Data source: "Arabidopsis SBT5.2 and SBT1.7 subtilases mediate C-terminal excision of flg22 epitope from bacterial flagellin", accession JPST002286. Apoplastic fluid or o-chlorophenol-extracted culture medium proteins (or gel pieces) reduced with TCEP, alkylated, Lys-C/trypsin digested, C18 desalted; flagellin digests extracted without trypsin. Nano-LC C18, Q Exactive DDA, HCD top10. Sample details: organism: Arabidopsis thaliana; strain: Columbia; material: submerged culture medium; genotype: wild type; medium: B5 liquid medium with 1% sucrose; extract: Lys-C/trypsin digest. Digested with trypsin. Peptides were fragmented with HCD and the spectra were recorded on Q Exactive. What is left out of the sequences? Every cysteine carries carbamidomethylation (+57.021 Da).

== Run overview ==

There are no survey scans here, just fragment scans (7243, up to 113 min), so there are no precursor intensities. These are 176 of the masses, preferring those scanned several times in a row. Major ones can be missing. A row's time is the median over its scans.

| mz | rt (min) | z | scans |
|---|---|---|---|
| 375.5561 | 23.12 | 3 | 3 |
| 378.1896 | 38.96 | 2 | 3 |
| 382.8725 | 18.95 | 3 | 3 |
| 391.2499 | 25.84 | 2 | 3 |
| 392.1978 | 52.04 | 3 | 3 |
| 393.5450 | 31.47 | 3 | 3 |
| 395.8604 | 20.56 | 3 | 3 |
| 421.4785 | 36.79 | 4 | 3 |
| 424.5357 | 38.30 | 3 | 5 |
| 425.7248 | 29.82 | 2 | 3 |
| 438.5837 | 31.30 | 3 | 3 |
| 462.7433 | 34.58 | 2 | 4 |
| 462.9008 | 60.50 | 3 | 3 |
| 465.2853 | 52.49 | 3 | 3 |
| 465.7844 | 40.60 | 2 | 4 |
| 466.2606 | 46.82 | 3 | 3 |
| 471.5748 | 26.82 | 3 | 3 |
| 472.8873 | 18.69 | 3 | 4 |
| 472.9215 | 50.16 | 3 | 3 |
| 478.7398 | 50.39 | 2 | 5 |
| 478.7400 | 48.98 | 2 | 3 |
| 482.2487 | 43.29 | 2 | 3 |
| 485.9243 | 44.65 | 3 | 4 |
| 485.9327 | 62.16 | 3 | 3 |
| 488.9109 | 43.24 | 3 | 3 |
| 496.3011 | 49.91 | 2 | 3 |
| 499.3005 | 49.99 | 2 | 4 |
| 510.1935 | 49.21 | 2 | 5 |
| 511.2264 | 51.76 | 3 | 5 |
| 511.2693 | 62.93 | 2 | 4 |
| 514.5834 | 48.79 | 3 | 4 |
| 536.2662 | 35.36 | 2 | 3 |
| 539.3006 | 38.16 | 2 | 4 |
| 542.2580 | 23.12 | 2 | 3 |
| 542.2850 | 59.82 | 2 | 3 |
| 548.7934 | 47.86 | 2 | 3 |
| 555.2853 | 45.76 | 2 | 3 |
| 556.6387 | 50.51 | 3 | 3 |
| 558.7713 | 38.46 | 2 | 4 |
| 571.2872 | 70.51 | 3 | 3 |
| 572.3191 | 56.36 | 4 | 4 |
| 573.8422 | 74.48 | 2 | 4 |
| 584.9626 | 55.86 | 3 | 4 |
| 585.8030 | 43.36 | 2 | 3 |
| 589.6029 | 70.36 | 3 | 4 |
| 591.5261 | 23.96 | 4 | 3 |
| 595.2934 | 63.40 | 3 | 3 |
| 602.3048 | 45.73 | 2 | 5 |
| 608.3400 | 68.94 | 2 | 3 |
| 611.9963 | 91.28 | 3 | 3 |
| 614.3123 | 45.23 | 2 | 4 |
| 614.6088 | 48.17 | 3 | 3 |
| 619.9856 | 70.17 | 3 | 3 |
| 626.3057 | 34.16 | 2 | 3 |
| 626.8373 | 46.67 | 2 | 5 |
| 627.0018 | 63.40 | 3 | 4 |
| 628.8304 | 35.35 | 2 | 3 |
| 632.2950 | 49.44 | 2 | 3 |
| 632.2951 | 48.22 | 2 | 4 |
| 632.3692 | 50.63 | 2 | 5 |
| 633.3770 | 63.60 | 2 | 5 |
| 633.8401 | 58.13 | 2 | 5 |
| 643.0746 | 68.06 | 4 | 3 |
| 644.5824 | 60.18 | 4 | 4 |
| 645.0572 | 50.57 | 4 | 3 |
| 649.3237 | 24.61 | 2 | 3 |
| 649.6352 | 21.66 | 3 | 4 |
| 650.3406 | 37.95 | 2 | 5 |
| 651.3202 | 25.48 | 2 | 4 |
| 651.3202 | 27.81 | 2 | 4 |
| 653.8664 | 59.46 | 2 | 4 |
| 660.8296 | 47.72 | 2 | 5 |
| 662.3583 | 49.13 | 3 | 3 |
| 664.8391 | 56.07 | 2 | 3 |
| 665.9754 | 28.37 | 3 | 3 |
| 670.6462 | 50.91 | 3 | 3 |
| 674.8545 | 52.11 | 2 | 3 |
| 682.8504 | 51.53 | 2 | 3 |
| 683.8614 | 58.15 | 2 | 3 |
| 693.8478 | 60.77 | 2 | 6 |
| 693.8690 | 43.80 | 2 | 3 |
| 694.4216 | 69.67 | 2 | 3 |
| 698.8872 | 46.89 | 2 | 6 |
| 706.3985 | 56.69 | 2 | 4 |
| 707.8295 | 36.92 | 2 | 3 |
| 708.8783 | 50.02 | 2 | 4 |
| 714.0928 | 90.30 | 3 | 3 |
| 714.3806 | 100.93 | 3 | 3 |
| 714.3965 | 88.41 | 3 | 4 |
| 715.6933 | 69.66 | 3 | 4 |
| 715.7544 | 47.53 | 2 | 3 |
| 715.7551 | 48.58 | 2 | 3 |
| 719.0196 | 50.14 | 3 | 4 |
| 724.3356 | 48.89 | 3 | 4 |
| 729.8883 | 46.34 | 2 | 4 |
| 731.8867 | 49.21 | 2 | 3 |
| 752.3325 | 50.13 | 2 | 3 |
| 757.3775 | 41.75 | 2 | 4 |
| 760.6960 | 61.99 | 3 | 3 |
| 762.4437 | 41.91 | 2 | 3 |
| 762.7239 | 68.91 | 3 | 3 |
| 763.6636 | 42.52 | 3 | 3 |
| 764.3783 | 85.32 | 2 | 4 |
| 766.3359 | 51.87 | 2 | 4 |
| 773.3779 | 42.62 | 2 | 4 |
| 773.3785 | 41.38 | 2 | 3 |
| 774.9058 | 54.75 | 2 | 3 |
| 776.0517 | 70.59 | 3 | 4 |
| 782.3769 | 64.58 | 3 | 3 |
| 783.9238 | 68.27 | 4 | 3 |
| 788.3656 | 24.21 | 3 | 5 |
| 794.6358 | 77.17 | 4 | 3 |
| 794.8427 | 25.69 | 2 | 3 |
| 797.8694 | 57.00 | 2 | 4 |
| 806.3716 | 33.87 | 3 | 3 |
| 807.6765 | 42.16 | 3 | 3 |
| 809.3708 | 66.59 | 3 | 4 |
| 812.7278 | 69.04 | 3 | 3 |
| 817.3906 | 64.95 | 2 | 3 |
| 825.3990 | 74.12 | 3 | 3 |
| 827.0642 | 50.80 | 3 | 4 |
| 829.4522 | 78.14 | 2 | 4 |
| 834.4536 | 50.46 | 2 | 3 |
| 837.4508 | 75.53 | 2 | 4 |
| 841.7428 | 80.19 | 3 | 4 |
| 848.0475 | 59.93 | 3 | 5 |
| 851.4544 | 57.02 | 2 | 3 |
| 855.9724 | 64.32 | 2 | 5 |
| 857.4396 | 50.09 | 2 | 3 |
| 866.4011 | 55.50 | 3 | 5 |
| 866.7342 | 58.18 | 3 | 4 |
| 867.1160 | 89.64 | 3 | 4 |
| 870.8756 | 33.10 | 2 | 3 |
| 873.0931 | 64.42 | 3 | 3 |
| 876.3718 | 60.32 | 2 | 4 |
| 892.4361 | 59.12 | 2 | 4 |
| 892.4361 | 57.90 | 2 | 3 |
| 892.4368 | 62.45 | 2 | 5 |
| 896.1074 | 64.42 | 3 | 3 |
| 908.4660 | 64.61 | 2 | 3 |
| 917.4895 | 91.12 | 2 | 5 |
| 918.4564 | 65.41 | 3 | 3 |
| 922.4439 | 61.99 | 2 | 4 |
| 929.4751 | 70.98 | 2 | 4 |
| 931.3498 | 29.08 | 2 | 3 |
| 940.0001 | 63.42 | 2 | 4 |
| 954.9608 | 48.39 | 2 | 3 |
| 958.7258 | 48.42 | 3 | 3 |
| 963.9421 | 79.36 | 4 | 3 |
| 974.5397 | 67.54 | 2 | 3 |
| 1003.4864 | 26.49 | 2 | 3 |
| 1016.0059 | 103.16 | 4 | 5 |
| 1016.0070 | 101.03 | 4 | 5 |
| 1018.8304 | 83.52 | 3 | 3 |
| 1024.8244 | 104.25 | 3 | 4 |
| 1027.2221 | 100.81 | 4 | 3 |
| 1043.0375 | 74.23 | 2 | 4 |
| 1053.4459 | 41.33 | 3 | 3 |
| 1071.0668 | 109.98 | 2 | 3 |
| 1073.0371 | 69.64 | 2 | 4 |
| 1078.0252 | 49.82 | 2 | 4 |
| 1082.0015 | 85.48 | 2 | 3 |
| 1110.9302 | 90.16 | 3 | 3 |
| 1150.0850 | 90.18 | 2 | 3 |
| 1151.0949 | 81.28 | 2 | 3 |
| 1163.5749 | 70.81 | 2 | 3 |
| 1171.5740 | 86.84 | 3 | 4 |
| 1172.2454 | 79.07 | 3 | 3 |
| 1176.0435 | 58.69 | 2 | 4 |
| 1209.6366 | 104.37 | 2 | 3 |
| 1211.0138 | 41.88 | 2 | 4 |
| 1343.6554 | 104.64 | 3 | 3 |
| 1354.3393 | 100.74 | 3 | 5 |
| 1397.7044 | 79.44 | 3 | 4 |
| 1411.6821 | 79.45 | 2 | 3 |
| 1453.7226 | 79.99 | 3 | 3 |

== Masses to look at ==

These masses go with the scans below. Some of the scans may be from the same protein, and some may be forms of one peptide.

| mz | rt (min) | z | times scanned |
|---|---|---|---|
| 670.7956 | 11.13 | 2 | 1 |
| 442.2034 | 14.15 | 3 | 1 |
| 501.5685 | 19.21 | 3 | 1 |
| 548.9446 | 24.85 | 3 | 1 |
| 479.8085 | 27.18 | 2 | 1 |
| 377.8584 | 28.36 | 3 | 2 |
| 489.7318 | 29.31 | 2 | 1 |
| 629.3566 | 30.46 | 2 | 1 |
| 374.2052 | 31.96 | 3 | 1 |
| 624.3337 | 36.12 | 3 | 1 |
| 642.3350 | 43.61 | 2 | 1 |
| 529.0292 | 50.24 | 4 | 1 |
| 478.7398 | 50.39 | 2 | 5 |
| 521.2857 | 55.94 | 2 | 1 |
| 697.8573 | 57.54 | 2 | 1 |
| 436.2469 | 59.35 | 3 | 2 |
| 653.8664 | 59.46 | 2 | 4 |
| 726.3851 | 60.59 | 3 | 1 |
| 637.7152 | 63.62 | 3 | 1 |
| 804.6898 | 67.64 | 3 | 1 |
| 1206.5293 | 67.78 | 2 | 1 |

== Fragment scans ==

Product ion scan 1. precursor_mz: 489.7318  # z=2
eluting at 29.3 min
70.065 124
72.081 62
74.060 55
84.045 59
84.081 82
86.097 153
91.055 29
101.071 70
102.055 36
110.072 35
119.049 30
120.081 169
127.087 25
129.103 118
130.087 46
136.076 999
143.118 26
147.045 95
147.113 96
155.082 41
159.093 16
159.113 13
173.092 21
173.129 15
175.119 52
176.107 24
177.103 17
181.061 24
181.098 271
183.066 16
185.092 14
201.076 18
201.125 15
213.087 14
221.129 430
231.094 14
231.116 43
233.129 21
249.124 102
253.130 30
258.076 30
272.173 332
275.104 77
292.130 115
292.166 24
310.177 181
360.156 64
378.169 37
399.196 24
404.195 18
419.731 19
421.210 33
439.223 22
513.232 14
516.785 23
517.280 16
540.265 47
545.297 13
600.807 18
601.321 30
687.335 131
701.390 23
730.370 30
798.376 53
Peptide call: YQFTEYK [very high, 99%]
Source protein: Secreted protein (PSPTO_4030, Q87XZ0, Pseudomonas syringae)
Identified fragments:
y1: 147.113
y2: 310.177
y3: 439.223
y4: 540.265
y5: 687.335
b2: 292.130
y1-18: 129.103
y1-17: 130.087
y2-18: 292.166
y3-18: 421.210
y6-17: 798.376
y6-18^2+: 399.196
b2-17: 275.104
int(FT-28): 221.129
int(FT): 249.124
int(FTE-18): 360.156
int(FTE): 378.169
Imm-T: 74.060
Imm-E-18: 84.045
Imm-K-17: 84.081
Imm-Q: 101.071
Imm-E: 102.055
Imm-F: 120.081
Imm-Y: 136.076

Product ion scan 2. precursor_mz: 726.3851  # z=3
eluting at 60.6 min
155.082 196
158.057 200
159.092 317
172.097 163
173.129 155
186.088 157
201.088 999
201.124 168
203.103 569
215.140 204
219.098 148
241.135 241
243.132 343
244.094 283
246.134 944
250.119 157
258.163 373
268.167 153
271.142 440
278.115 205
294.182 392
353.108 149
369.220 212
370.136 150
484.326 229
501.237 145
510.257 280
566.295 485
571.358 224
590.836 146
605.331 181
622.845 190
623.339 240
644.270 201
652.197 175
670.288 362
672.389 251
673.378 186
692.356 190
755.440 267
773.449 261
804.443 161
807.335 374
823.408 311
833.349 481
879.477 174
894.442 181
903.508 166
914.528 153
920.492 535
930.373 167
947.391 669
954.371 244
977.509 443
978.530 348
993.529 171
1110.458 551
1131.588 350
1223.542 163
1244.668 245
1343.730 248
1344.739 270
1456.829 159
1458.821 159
Peptide call: RITLSTTM[+15.9949]GPGLVIDQGSLEA selected as M+2 [very high, 98%]
Source protein: Large ribosomal subunit protein uL1 (rplA, Q889Y1, Pseudomonas syringae)
Identified fragments:
y2: 219.098
b4: 484.326
b5: 571.358
b7: 773.449
b8: 920.492
b9: 977.509
b11: 1131.588
b11^2+: 566.295
b12: 1244.668
b12^2+: 622.845
b13: 1343.730
b14: 1456.829
y2-18: 201.088
b7-18: 755.440
int(PGL): 268.167
b13 M+1: 1344.739

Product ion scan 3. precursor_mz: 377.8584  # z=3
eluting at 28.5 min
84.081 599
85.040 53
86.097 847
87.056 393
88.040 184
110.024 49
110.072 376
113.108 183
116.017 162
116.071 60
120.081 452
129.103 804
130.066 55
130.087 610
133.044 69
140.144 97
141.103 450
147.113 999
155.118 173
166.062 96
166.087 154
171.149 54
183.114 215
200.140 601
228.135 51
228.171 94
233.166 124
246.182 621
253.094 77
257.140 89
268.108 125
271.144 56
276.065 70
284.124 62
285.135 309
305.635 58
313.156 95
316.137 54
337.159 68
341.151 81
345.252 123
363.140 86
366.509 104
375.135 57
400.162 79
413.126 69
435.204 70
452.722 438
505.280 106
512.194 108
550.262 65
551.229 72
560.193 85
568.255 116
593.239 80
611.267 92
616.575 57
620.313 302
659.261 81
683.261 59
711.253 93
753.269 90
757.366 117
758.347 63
Peptide call: NLFHDCVVK [very high, 99%]
Source protein: Peroxidase 21 (PER21, Q42580, Arabidopsis thaliana)
Identified fragments:
y1: 147.113
y2: 246.182
y3: 345.252
y4: 505.280
y5: 620.313
y6: 757.366
y7^2+: 452.722
b2: 228.135
y1-18: 129.103
y1-17: 130.087
y2-18: 228.171
b5-17^2+: 305.635
a1: 87.056
a2: 200.140
int(HD): 253.094
int(FH-28): 257.140
int(DC): 276.065
int(FH): 285.135
int(DCV): 375.135
int(FHD): 400.162
int(HDC): 413.126
int(HDCV): 512.194
int(FHDC): 560.193
Imm-K-17: 84.081
Imm-L/I: 86.097
Imm-D: 88.040
Imm-H: 110.072
Imm-F: 120.081
Imm-C(cam): 133.044

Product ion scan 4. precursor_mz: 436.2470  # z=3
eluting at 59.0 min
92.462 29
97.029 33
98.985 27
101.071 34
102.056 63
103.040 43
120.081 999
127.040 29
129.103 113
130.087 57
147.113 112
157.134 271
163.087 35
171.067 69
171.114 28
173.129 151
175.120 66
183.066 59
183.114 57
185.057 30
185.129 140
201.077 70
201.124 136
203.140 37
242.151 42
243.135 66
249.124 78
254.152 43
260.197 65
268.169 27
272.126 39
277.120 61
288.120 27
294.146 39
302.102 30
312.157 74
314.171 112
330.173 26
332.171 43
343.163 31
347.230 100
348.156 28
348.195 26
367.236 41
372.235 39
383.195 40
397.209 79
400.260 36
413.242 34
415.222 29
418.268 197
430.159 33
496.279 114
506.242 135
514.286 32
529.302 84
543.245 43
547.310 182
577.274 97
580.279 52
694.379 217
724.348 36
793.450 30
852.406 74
Peptide call: ALEVTVFEASLK [very high, 99%]
Source protein: Rhs family protein (PSPTO_3602, Q87Z29, Pseudomonas syringae)
Identified fragments:
y1: 147.113
y2: 260.197
y3: 347.230
y4: 418.268
y5: 547.310
y6: 694.379
y7: 793.450
b2: 185.129
b3: 314.171
b4: 413.242
b5: 514.286
y1-18: 129.103
y1-17: 130.087
y4-18: 400.260
y4-17^2+: 201.124
y5-18: 529.302
b5-18: 496.279
a2: 157.134
int(LE): 243.135
int(FE-28): 249.124
int(FE): 277.120
int(EAS): 288.120
int(FEA): 348.156
int(TVF): 348.195
Imm-E: 102.056
Imm-F: 120.081
Probable co-eluting peptide: DGVAIGAFAAMER/3 at m/z 436.55, with y1 175.120, b3 272.126, b4 343.163, y4 506.242, y5 577.274, y6 724.348, y8 852.406

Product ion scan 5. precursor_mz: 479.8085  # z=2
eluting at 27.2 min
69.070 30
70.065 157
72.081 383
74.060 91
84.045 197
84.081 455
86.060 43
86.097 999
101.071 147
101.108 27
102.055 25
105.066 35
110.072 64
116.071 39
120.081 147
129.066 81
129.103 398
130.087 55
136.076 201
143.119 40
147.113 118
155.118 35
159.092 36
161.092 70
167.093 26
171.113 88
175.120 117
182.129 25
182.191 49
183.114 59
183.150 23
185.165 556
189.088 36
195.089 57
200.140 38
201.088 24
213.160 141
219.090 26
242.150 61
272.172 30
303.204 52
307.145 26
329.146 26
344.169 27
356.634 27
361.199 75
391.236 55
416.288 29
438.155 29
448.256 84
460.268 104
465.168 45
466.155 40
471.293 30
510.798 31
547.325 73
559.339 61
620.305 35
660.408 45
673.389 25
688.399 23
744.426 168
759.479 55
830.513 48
Peptide call: no peptide assigned

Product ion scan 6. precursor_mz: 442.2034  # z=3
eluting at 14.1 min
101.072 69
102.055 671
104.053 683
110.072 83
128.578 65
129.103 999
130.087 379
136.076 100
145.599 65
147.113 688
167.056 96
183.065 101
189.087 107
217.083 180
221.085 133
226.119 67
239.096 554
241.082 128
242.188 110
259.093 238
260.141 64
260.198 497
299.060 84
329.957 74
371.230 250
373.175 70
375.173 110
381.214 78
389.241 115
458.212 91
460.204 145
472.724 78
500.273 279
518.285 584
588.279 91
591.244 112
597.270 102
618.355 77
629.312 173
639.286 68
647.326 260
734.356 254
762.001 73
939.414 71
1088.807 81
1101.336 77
Peptide call: MKDTDSEEELK [very high, 99%]
Source protein: Calmodulin-2 (CAM2, P0DH97, Arabidopsis thaliana) (or a close relative)
Identified fragments:
y1: 147.113
y2: 260.198
y3: 389.241
y4: 518.285
y5: 647.326
y6: 734.356
y10^2+: 597.270
b2: 260.141
b3: 375.173
b5: 591.244
y1-18: 129.103
y1-17: 130.087
y2-18: 242.188
y3-18: 371.230
y4-18: 500.273
y5-18: 629.312
y10-18^2+: 588.279
b4-18: 458.212
int(DT-28): 189.087
int(DT): 217.083
int(EE-18): 241.082
int(EE): 259.093
int(KDTD): 460.204
Imm-E: 102.055
Imm-M: 104.053

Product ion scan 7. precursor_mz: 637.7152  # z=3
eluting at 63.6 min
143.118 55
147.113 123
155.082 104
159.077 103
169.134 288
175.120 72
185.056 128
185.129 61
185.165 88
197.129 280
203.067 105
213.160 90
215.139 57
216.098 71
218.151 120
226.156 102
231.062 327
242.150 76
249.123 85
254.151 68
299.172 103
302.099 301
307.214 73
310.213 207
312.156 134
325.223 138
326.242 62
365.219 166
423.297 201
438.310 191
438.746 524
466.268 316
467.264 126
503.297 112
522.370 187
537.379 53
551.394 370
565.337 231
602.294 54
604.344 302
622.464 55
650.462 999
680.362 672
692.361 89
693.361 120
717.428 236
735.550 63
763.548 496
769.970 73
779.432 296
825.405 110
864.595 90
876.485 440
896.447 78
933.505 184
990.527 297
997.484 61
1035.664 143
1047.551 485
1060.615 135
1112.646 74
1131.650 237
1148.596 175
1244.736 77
Peptide call: KPVILVLTGGGPVDVTFAK [very high, 99%]
Source protein: Probable beta-D-xylosidase 6 (BXL6, Q9LXA8, Arabidopsis thaliana)
Identified fragments:
y1: 147.113
y2: 218.151
y3: 365.219
y4: 466.268
y5: 565.337
y6: 680.362
y7: 779.432
y8: 876.485
y8^2+: 438.746
y9: 933.505
y10: 990.527
y11: 1047.551
y12: 1148.596
b2: 226.156
b3: 325.223
b4: 438.310
b5: 551.394
b6: 650.462
b7: 763.548
b8: 864.595
b11: 1035.664
b3-18: 307.214
a6: 622.464
a7: 735.550
int(GP): 155.082
int(TG): 159.077
int(PV-28): 169.134
int(VI-28): 185.165
int(PV): 197.129
int(VI): 213.160
int(LT): 215.139
int(TGG): 216.098
int(TF): 249.123
int(GPV): 254.151
int(PVI): 310.213
int(PVD): 312.156
int(PVIL): 423.297
int(PVILV): 522.370

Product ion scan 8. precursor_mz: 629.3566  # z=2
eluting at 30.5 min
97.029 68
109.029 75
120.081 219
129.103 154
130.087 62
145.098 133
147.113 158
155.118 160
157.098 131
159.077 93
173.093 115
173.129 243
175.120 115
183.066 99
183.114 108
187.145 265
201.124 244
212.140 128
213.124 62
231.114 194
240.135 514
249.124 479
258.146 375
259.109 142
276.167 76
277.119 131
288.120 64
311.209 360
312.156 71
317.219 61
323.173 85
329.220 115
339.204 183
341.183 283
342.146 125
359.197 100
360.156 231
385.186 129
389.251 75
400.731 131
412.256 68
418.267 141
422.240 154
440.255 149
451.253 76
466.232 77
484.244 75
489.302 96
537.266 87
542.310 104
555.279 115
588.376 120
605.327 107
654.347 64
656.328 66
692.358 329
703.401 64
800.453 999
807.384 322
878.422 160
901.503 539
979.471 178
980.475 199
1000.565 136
Peptide call: VGTVTPDVATAVK [very high, 99%]
Source protein: Large ribosomal subunit protein uL1 (rplA, Q889Y1, Pseudomonas syringae)
Identified fragments:
y1: 147.113
y3: 317.219
y4: 418.267
y5: 489.302
y6: 588.376
y7: 703.401
y8: 800.453
y8^2+: 400.731
y9: 901.503
y9^2+: 451.253
y10: 1000.565
b2: 157.098
b3: 258.146
y1-17: 130.087
y11-18^2+: 542.310
b3-18: 240.135
b4-18: 339.204
b5-18: 440.255
a2: 129.103
int(PDV): 312.156
int(PDVAT): 484.244
int(PDVATA): 555.279

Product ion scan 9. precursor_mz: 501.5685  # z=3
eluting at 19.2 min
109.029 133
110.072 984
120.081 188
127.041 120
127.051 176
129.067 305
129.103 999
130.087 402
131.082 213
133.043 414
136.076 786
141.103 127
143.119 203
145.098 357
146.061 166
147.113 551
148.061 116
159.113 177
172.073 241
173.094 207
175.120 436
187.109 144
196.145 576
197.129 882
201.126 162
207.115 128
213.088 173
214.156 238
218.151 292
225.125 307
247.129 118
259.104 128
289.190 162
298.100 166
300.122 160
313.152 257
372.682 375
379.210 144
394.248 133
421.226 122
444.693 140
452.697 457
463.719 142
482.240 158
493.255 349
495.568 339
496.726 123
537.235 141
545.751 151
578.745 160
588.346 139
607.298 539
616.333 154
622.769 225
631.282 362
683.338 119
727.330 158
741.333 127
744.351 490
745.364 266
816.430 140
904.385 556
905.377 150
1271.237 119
Peptide call: QLGNSVCHNNGFR [very high, 99%]
Source protein: Secreted protein (PSPTO_4030, Q87XZ0, Pseudomonas syringae)
Identified fragments:
y1: 175.120
y3: 379.210
y4: 493.255
y4^2+: 247.129
y5: 607.298
y6: 744.351
y6^2+: 372.682
y7: 904.385
y7^2+: 452.697
y9^2+: 545.751
y11^2+: 631.282
y6-17: 727.330
y9-17^2+: 537.235
y11-17^2+: 622.769
b2-17: 225.125
b5-18: 482.240
b7-18: 741.333
b9-18^2+: 496.726
a2: 214.156
p-18^3+: 495.568
int(GNS): 259.104
Imm-H: 110.072
Imm-F: 120.081
Imm-C(cam): 133.043

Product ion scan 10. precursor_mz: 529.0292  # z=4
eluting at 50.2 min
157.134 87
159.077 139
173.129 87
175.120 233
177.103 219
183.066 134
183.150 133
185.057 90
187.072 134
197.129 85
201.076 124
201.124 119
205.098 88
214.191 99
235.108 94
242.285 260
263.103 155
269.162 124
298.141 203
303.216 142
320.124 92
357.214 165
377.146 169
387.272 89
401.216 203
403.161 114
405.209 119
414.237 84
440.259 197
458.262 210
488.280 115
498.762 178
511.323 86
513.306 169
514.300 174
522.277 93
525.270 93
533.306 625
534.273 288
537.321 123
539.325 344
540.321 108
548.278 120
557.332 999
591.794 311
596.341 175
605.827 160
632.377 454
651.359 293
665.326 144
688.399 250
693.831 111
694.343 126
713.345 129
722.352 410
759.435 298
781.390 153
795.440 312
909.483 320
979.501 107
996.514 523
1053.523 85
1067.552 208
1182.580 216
Peptide call: KIDTVLGGFDASNYVTERK [very high, 99%]
Source protein: Prolyl endopeptidase (C24_LOCUS4033, A0A5S9WNP3, Arabidopsis thaliana)
Identified fragments:
y2: 303.216
y4: 533.306
y5: 632.377
y6: 795.440
y7: 909.483
y8: 996.514
y8^2+: 498.762
y9: 1067.552
y10: 1182.580
y10^2+: 591.794
y11^2+: 665.326
y13^2+: 722.352
b3: 357.214
b4: 458.262
b5: 557.332
y9-18^2+: 525.270
y13-18^2+: 713.345
b5-18: 539.325
a2: 214.191
int(AS): 159.077
int(TV-28): 173.129
int(GF-28): 177.103
int(DA): 187.072
int(TV): 201.124
int(GF): 205.098
int(FD-28): 235.108
int(FD): 263.103
int(GFD): 320.124
int(GGFD): 377.146

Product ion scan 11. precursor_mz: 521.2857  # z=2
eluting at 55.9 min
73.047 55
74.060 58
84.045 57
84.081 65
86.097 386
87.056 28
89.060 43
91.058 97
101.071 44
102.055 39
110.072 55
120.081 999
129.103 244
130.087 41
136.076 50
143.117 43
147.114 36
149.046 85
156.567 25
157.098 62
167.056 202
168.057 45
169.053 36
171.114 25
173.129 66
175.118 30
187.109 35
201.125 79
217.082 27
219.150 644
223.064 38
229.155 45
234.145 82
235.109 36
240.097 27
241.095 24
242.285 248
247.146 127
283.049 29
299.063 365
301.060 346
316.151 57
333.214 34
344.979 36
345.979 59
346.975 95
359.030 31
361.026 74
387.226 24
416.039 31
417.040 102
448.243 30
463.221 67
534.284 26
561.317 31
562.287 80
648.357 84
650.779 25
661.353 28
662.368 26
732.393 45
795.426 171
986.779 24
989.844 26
Peptide call: FVFSLDVSK [very high, 99%]
Source protein: Prolyl endopeptidase (C24_LOCUS4033, A0A5S9WNP3, Arabidopsis thaliana)
Identified fragments:
y1: 147.114
y2: 234.145
y3: 333.214
y4: 448.243
y5: 561.317
y6: 648.357
y7: 795.426
b2: 247.146
y1-18: 129.103
y1-17: 130.087
a2: 219.150
int(SL-28): 173.129
int(VS): 187.109
int(SL): 201.125
int(FS): 235.109
int(SLD): 316.151
int(FSLD): 463.221
Imm-K-17: 84.081
Imm-L/I: 86.097
Imm-F: 120.081

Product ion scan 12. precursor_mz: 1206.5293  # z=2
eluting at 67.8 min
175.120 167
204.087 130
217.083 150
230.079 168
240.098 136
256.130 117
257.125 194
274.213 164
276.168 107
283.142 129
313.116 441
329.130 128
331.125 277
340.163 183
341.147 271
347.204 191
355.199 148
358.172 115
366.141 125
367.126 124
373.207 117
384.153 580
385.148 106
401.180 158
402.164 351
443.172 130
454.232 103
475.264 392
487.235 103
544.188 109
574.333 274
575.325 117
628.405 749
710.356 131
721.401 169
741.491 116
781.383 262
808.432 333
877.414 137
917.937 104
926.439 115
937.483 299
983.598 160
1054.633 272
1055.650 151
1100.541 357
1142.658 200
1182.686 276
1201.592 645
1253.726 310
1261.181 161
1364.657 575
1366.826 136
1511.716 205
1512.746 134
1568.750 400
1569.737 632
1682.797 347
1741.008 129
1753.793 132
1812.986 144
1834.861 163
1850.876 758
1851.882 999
Peptide call: DNTACPANGFYTYESFVQATR [very high, 99%]
Source protein: Chitinase family protein (At1g02360, A0A1P8AWZ7, Arabidopsis thaliana)
Identified fragments:
y1: 175.120
y2: 276.168
y3: 347.204
y4: 475.264
y5: 574.333
y6: 721.401
y7: 808.432
y8: 937.483
y9: 1100.541
y10: 1201.592
y11: 1364.657
y12: 1511.716
y13: 1568.750
y14: 1682.797
y15^2+: 877.414
y16: 1850.876
b2: 230.079
b3: 331.125
b4: 402.164
b3-18: 313.116
b4-18: 384.153
b5-18: 544.188
int(ES): 217.083
int(PAN): 283.142
int(ACP): 329.130
int(PANG): 340.163
int(CPAN): 443.172
int(PANGF): 487.235
y16 M+1: 1851.882

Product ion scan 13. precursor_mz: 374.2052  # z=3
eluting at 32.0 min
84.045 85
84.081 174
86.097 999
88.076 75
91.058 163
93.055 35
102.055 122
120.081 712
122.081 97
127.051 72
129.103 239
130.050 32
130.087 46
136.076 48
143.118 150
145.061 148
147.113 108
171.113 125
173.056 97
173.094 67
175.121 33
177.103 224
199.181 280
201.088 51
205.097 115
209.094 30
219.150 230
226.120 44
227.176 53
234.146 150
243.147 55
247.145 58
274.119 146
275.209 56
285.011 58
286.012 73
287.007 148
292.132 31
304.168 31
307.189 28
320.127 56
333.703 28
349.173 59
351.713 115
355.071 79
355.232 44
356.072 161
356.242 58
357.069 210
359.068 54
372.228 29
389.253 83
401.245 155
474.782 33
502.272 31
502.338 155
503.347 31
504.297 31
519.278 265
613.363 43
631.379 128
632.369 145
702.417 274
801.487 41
Peptide call: GDFVKGRWR [high, 95%]
Source protein: Histone-lysine N-methyltransferase ATXR3 (LOC107799314, A0A1S4AMJ9, Nicotiana tabacum)
Identified fragments:
y1: 175.121
y5: 702.417
y5^2+: 351.713
y6: 801.487
y6^2+: 401.245
y7^2+: 474.782
b2: 173.056
b3: 320.127
a2: 145.061
a3: 292.132
Imm-K-17: 84.081
Imm-F: 120.081

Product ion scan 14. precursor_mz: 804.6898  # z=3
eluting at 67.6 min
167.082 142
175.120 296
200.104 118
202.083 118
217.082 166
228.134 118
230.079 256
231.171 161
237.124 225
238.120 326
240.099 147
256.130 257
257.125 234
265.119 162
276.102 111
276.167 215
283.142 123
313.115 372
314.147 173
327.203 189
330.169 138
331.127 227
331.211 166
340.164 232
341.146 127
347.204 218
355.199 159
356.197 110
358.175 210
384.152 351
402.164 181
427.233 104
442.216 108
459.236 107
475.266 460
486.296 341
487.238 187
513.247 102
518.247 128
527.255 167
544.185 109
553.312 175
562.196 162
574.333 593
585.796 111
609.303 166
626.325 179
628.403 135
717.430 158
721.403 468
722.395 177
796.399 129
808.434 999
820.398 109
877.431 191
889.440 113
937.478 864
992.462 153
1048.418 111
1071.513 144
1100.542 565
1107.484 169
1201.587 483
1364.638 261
The same neutral mass as scan 12, in a different charge state and at about the same time. The peaks in common include that scan's y4, y5, y6, y7, y8, y9, y10 and y11.
Peptide call: DNTACPANGFYTYESFVQATR [very high, 99%]
Source protein: Chitinase family protein (At1g02360, A0A1P8AWZ7, Arabidopsis thaliana)
Identified fragments:
y1: 175.120
y2: 276.167
y3: 347.204
y4: 475.266
y5: 574.333
y6: 721.403
y7: 808.434
y8: 937.478
y9: 1100.542
y10: 1201.587
y11: 1364.638
b2: 230.079
b3: 331.127
b4: 402.164
b5: 562.196
b10: 1048.418
b3-18: 313.115
b4-18: 384.152
b5-18: 544.185
a2: 202.083
int(QA): 200.104
int(VQ): 228.134
int(YT-28): 237.124
int(YT): 265.119
int(PAN): 283.142
int(PANG): 340.164
Probable co-eluting peptide: SELVGGWGGDYWDDGPNYDGVR/3 at m/z 805.35, with b2 217.082, b3 330.169, y3 331.211, y5 609.303, y7 820.398

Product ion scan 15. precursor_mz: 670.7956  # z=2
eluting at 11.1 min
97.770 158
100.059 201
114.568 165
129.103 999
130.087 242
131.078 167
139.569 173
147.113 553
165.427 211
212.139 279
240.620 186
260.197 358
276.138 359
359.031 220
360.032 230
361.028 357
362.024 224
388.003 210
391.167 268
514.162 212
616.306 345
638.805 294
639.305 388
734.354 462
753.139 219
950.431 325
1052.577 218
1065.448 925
Compared with scan 6, this peptide measures about 15.99 Da heavier. The peaks in common include scan 6's y1, y2 and y6. Shifted by that mass: scan 6's b2 to 276.138, b3 to 391.167.
Peptide call: M[+15.9949]KDTDSEEELK [very high, 99%]
Source protein: Calmodulin-2 (CAM2, P0DH97, Arabidopsis thaliana) (or a close relative)
Identified fragments:
y1: 147.113
y2: 260.197
y6: 734.354
y8: 950.431
b2: 276.138
b3: 391.167
y1-18: 129.103
y1-17: 130.087
b2-64: 212.139

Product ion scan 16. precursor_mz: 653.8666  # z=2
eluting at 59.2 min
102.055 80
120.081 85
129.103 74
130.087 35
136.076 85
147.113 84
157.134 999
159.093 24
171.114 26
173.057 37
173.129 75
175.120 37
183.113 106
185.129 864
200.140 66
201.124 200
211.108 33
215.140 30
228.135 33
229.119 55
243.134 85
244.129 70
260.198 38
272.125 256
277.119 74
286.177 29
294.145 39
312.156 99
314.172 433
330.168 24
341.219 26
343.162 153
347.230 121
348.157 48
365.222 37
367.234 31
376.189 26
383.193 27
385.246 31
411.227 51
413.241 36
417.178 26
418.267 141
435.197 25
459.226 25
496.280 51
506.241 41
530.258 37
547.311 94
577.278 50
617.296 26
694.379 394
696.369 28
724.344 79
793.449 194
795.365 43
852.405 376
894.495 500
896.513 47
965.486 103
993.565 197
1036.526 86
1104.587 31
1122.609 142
Same neutral mass as scan 4, in a different charge state and at about the same time. Shared peaks include that scan's b4, y1, y2, y3, y4, y5, y6 and y7.
Peptide call: ALEVTVFEASLK [very high, 99%]
Source protein: Rhs family protein (PSPTO_3602, Q87Z29, Pseudomonas syringae)
Identified fragments:
y1: 147.113
y2: 260.198
y3: 347.230
y4: 418.267
y5: 547.311
y6: 694.379
y7: 793.449
y8: 894.495
y9: 993.565
y10: 1122.609
b2: 185.129
b3: 314.172
b4: 413.241
y1-18: 129.103
y1-17: 130.087
b5-18: 496.280
a2: 157.134
a3: 286.177
a4: 385.246
int(VT-28): 173.129
int(VT-18): 183.113
int(VT): 201.124
int(EV-18): 211.108
int(LE-28): 215.140
int(EV): 229.119
int(LE): 243.134
int(FE): 277.119
int(EVT-18): 312.156
int(EVT): 330.168
int(FEA): 348.157
int(VFE): 376.189
Imm-E: 102.055
Imm-F: 120.081

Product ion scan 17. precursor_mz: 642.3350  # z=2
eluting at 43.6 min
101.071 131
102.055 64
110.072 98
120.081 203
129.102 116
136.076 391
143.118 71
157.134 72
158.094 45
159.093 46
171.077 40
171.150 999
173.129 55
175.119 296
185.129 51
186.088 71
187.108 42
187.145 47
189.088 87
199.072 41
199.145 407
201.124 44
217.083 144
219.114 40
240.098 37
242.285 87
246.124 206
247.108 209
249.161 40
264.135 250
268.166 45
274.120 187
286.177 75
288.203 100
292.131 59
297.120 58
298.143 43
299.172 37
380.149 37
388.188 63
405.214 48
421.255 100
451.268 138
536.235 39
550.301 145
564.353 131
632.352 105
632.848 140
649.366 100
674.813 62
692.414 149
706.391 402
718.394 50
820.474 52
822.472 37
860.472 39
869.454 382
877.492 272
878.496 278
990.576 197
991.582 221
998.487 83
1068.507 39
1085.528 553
Peptide call: VVSEYGVEFVR [very high, 99%]
Source protein: Probable beta-D-xylosidase 6 (BXL6, Q9LXA8, Arabidopsis thaliana)
Identified fragments:
y1: 175.119
y3: 421.255
y4: 550.301
y5: 649.366
y6: 706.391
y7: 869.454
y9: 1085.528
b2: 199.145
b3: 286.177
y1-17: 158.094
y9-17: 1068.507
b3-18: 268.166
a2: 171.150
int(VS): 187.108
int(SE-28): 189.088
int(SE-18): 199.072
int(SE): 217.083
int(SEY): 380.149
Imm-E: 102.055
Imm-F: 120.081
Imm-Y: 136.076
Probable co-eluting peptide: QYLGQQLYLR/2 at m/z 641.35, with y2 288.203, b2 292.131, b3 405.214, y3 451.268, y4 564.353, y5 692.414, y6 820.474, y7 877.492, y8 990.576

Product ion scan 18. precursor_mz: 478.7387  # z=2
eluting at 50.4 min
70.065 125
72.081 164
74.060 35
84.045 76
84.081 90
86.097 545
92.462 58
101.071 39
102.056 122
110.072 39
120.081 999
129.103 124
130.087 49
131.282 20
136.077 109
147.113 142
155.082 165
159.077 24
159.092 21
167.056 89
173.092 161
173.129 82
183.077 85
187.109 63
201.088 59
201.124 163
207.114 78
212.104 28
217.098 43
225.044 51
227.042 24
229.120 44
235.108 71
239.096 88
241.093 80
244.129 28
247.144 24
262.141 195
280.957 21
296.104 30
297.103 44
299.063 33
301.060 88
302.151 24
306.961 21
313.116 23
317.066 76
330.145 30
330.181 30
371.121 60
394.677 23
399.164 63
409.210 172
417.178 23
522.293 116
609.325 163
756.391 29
Peptide call: EAFSLFDK [very high, 99%]
Source protein: Calmodulin-2 (CAM2, P0DH97, Arabidopsis thaliana) (or a close relative)
Identified fragments:
y1: 147.113
y2: 262.141
y3: 409.210
y4: 522.293
y5: 609.325
y6: 756.391
b2: 201.088
y1-18: 129.103
y1-17: 130.087
y2-18: 244.129
b2-18: 183.077
b3-18: 330.145
b4-18: 417.178
a1: 102.056
a2: 173.092
int(SL-28): 173.129
int(SL): 201.124
int(FS-28): 207.114
int(FS-18): 217.098
int(FS): 235.108
Imm-E-18: 84.045
Imm-K-17: 84.081
Imm-L/I: 86.097
Imm-F: 120.081

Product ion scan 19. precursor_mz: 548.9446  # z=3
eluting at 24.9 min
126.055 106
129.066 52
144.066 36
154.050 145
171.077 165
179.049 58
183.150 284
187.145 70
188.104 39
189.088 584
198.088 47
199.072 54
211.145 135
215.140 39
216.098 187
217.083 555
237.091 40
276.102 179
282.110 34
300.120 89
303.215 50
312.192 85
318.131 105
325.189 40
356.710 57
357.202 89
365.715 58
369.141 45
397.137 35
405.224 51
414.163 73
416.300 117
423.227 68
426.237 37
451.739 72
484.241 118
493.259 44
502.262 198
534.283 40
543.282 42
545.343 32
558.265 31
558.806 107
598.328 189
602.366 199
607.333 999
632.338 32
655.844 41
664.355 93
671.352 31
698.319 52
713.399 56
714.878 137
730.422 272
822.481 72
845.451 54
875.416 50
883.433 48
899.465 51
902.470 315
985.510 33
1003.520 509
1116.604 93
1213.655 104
Peptide call: SETNPLTGDQGEIRK [very high, 99%]
Source protein: Peroxidase 21 (PER21, Q42580, Arabidopsis thaliana)
Identified fragments:
y2: 303.215
y3: 416.300
y4: 545.343
y5: 602.366
y6: 730.422
y6^2+: 365.715
y7: 845.451
y7^2+: 423.227
y8: 902.470
y8^2+: 451.739
y9: 1003.520
y9^2+: 502.262
y10: 1116.604
y10^2+: 558.806
y11: 1213.655
y11^2+: 607.333
y12^2+: 664.355
y13^2+: 714.878
b2: 217.083
b3: 318.131
y6-17: 713.399
y6-18^2+: 356.710
y6-17^2+: 357.202
y9-18: 985.510
y9-18^2+: 493.259
y11-18^2+: 598.328
y12-17^2+: 655.844
b2-18: 199.072
b3-18: 300.120
b4-18: 414.163
a2: 189.088
int(PL-28): 183.150
int(LT-28): 187.145
int(TN-28): 188.104
int(TN-18): 198.088
int(PL): 211.145
int(LT): 215.140
int(TN): 216.098
int(PLT): 312.192
int(NPL): 325.189
int(TNPL): 426.237
int(PLTGD): 484.241

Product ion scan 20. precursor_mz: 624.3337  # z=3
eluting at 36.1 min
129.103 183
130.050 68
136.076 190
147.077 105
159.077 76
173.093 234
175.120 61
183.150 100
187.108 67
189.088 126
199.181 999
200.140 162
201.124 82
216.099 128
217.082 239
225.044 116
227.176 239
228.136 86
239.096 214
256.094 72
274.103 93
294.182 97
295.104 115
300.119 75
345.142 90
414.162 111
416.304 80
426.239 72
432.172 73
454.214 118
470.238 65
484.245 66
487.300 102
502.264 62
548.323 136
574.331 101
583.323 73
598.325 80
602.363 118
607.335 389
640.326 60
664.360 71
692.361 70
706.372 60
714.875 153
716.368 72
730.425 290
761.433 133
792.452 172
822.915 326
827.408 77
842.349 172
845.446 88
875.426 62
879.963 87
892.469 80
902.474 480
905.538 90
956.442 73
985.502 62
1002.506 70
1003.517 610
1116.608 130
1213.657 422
Against scan 19, the neutral mass is about 226.17 Da heavier. The peaks in common include that scan's y8, y9, y9^2+, y10, y11, y11^2+, y12^2+ and y13^2+.
Peptide call: LLSETNPLTGDQGEIRK [very high, 99%]
Source protein: Peroxidase 21 (PER21, Q42580, Arabidopsis thaliana)
Identified fragments:
y3: 416.304
y5: 602.363
y6: 730.425
y7: 845.446
y8: 902.474
y9: 1003.517
y9^2+: 502.264
y10: 1116.608
y11: 1213.657
y11^2+: 607.335
y12^2+: 664.360
y13^2+: 714.875
y15^2+: 822.915
b2: 227.176
y1-18: 129.103
y3-17^2+: 200.140
y9-18: 985.502
y11-18^2+: 598.325
y13-17^2+: 706.372
b6-18: 640.326
a2: 199.181
int(TG): 159.077
int(SE-28): 189.088
int(LS): 201.124
int(TN): 216.099
int(SE): 217.082
int(TGD-18): 256.094
int(TGD): 274.103
int(ETN): 345.142
int(TNPL): 426.239
int(SETN): 432.172
int(PLTGD): 484.245

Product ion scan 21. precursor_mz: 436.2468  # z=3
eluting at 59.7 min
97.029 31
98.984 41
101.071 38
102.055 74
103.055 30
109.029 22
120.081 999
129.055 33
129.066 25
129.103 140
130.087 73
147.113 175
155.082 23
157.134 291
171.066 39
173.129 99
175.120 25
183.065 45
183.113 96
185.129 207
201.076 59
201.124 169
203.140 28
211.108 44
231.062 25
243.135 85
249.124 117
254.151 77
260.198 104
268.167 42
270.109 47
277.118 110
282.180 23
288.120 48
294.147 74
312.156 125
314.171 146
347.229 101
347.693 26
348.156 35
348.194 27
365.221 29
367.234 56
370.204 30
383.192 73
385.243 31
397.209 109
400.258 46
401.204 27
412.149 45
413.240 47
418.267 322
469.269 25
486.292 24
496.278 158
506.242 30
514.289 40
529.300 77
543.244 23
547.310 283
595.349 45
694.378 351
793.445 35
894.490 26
Same neutral mass as scan 16, in a different charge state and at about the same time. Shared peaks include scan 16's y1, y2, y3, y4, y5, y6, y7 and y8.
Peptide call: ALEVTVFEASLK [very high, 99%]
Source protein: Rhs family protein (PSPTO_3602, Q87Z29, Pseudomonas syringae)
Identified fragments:
y1: 147.113
y2: 260.198
y3: 347.229
y4: 418.267
y5: 547.310
y6: 694.378
y6^2+: 347.693
y7: 793.445
y8: 894.490
b2: 185.129
b3: 314.171
b4: 413.240
b5: 514.289
y1-18: 129.103
y1-17: 130.087
y4-18: 400.258
y4-17^2+: 201.124
y5-18: 529.300
b5-18: 496.278
b6-18: 595.349
a2: 157.134
a4: 385.243
a5: 486.292
int(LE): 243.135
int(FE-28): 249.124
int(EAS-18): 270.109
int(FE): 277.118
int(EAS): 288.120
int(FEA): 348.156
int(TVF): 348.194
int(EASL): 401.204
Imm-E: 102.055
Imm-F: 120.081

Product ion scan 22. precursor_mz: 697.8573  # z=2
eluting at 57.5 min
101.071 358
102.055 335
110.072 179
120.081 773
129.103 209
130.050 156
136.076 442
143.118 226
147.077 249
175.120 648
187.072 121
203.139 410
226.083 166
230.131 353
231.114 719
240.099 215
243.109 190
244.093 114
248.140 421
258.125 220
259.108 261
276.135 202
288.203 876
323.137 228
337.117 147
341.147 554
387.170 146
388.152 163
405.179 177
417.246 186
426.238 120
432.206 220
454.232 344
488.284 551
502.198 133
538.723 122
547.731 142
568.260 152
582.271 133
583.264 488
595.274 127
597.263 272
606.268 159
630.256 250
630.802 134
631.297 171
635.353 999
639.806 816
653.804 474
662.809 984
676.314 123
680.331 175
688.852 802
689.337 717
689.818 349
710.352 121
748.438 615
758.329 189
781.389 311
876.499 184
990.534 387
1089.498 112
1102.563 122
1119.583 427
Peptide call: QFENQLFAEIR [very high, 99%]
Source protein: Prolyl endopeptidase (C24_LOCUS4033, A0A5S9WNP3, Arabidopsis thaliana)
Identified fragments:
y1: 175.120
y2: 288.203
y3: 417.246
y4: 488.284
y5: 635.353
y6: 748.438
y7: 876.499
y8: 990.534
y9: 1119.583
b2: 276.135
b3: 405.179
y9-17: 1102.563
b2-18: 258.125
b2-17: 259.108
b3-18: 387.170
b3-17: 388.152
b4-17: 502.198
b5-17: 630.256
b9-18: 1089.498
a1: 101.071
a2: 248.140
p-18^2+: 688.852
int(EN-18): 226.083
int(NQ): 243.109
int(EN): 244.093
Imm-E: 102.055
Imm-F: 120.081

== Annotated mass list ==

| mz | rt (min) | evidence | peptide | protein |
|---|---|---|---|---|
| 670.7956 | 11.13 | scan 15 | M[+15.9949]KDTDSEEELK | CAM2 (or a close relative) |
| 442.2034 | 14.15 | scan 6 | MKDTDSEEELK | CAM2 (or a close relative) |
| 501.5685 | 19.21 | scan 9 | QLGNSVCHNNGFR | Secreted protein (Q87XZ0) |
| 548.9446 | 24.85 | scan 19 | SETNPLTGDQGEIRK | PER21 |
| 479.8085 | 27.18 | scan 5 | unknown | - |
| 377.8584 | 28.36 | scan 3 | NLFHDCVVK | PER21 |
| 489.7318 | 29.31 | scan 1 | YQFTEYK | Secreted protein (Q87XZ0) |
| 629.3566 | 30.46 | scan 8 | VGTVTPDVATAVK | rplA |
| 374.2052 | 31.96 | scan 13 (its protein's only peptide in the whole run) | GDFVKGRWR | Histone-lysine N-methyltransferase ATXR3 (A0A1S4AMJ9) (rests on one peptide) |
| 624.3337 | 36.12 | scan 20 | LLSETNPLTGDQGEIRK | PER21 |
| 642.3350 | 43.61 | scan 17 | VVSEYGVEFVR | BXL6 |
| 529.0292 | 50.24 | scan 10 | KIDTVLGGFDASNYVTERK | Prolyl endopeptidase (A0A5S9WNP3) |
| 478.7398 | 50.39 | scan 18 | EAFSLFDK | CAM2 (or a close relative) |
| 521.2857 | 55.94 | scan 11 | FVFSLDVSK | Prolyl endopeptidase (A0A5S9WNP3) |
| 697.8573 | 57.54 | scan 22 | QFENQLFAEIR | Prolyl endopeptidase (A0A5S9WNP3) |
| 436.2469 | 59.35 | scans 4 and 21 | ALEVTVFEASLK | Rhs family protein (Q87Z29) |
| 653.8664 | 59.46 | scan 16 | ALEVTVFEASLK | Rhs family protein (Q87Z29) |
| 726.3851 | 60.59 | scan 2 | RITLSTTM[+15.9949]GPGLVIDQGSLEA selected as M+2 | rplA |
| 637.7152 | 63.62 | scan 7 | KPVILVLTGGGPVDVTFAK | BXL6 |
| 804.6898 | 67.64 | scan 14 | DNTACPANGFYTYESFVQATR | Chitinase family protein (A0A1P8AWZ7) |
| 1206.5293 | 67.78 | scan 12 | DNTACPANGFYTYESFVQATR | Chitinase family protein (A0A1P8AWZ7) |

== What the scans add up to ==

- Scans 1 and 9: 2 peptides of Secreted protein (PSPTO_4030, Q87XZ0, Pseudomonas syringae). These scans cover residues 88-100 and 111-117 of its 138 residues.
- Scans 2 and 8: 2 peptides of Large ribosomal subunit protein uL1 (rplA, Q889Y1, Pseudomonas syringae). These scans cover residues 142-154 and 211-231 of its 231 residues.
- Scans 3, 19 and 20: 3 peptides of Peroxidase 21 (PER21, Q42580, Arabidopsis thaliana). These scans cover residues 67-75 and 305-321 of its 327 residues.
- Scans 6, 15 and 18: 2 peptides of Calmodulin-2 (CAM2, P0DH97, Arabidopsis thaliana). These scans cover residues 15-22 and 77-87 of its 149 residues. Each could also come from a close relative.
- Scans 7 and 17: 2 peptides of Probable beta-D-xylosidase 6 (BXL6, Q9LXA8, Arabidopsis thaliana). These scans cover residues 178-188 and 542-560 of its 792 residues.
- Scans 10, 11 and 22: 3 peptides of Prolyl endopeptidase (C24_LOCUS4033, A0A5S9WNP3, Arabidopsis thaliana). These scans cover residues 148-158, 352-360 and 514-532 of its 797 residues.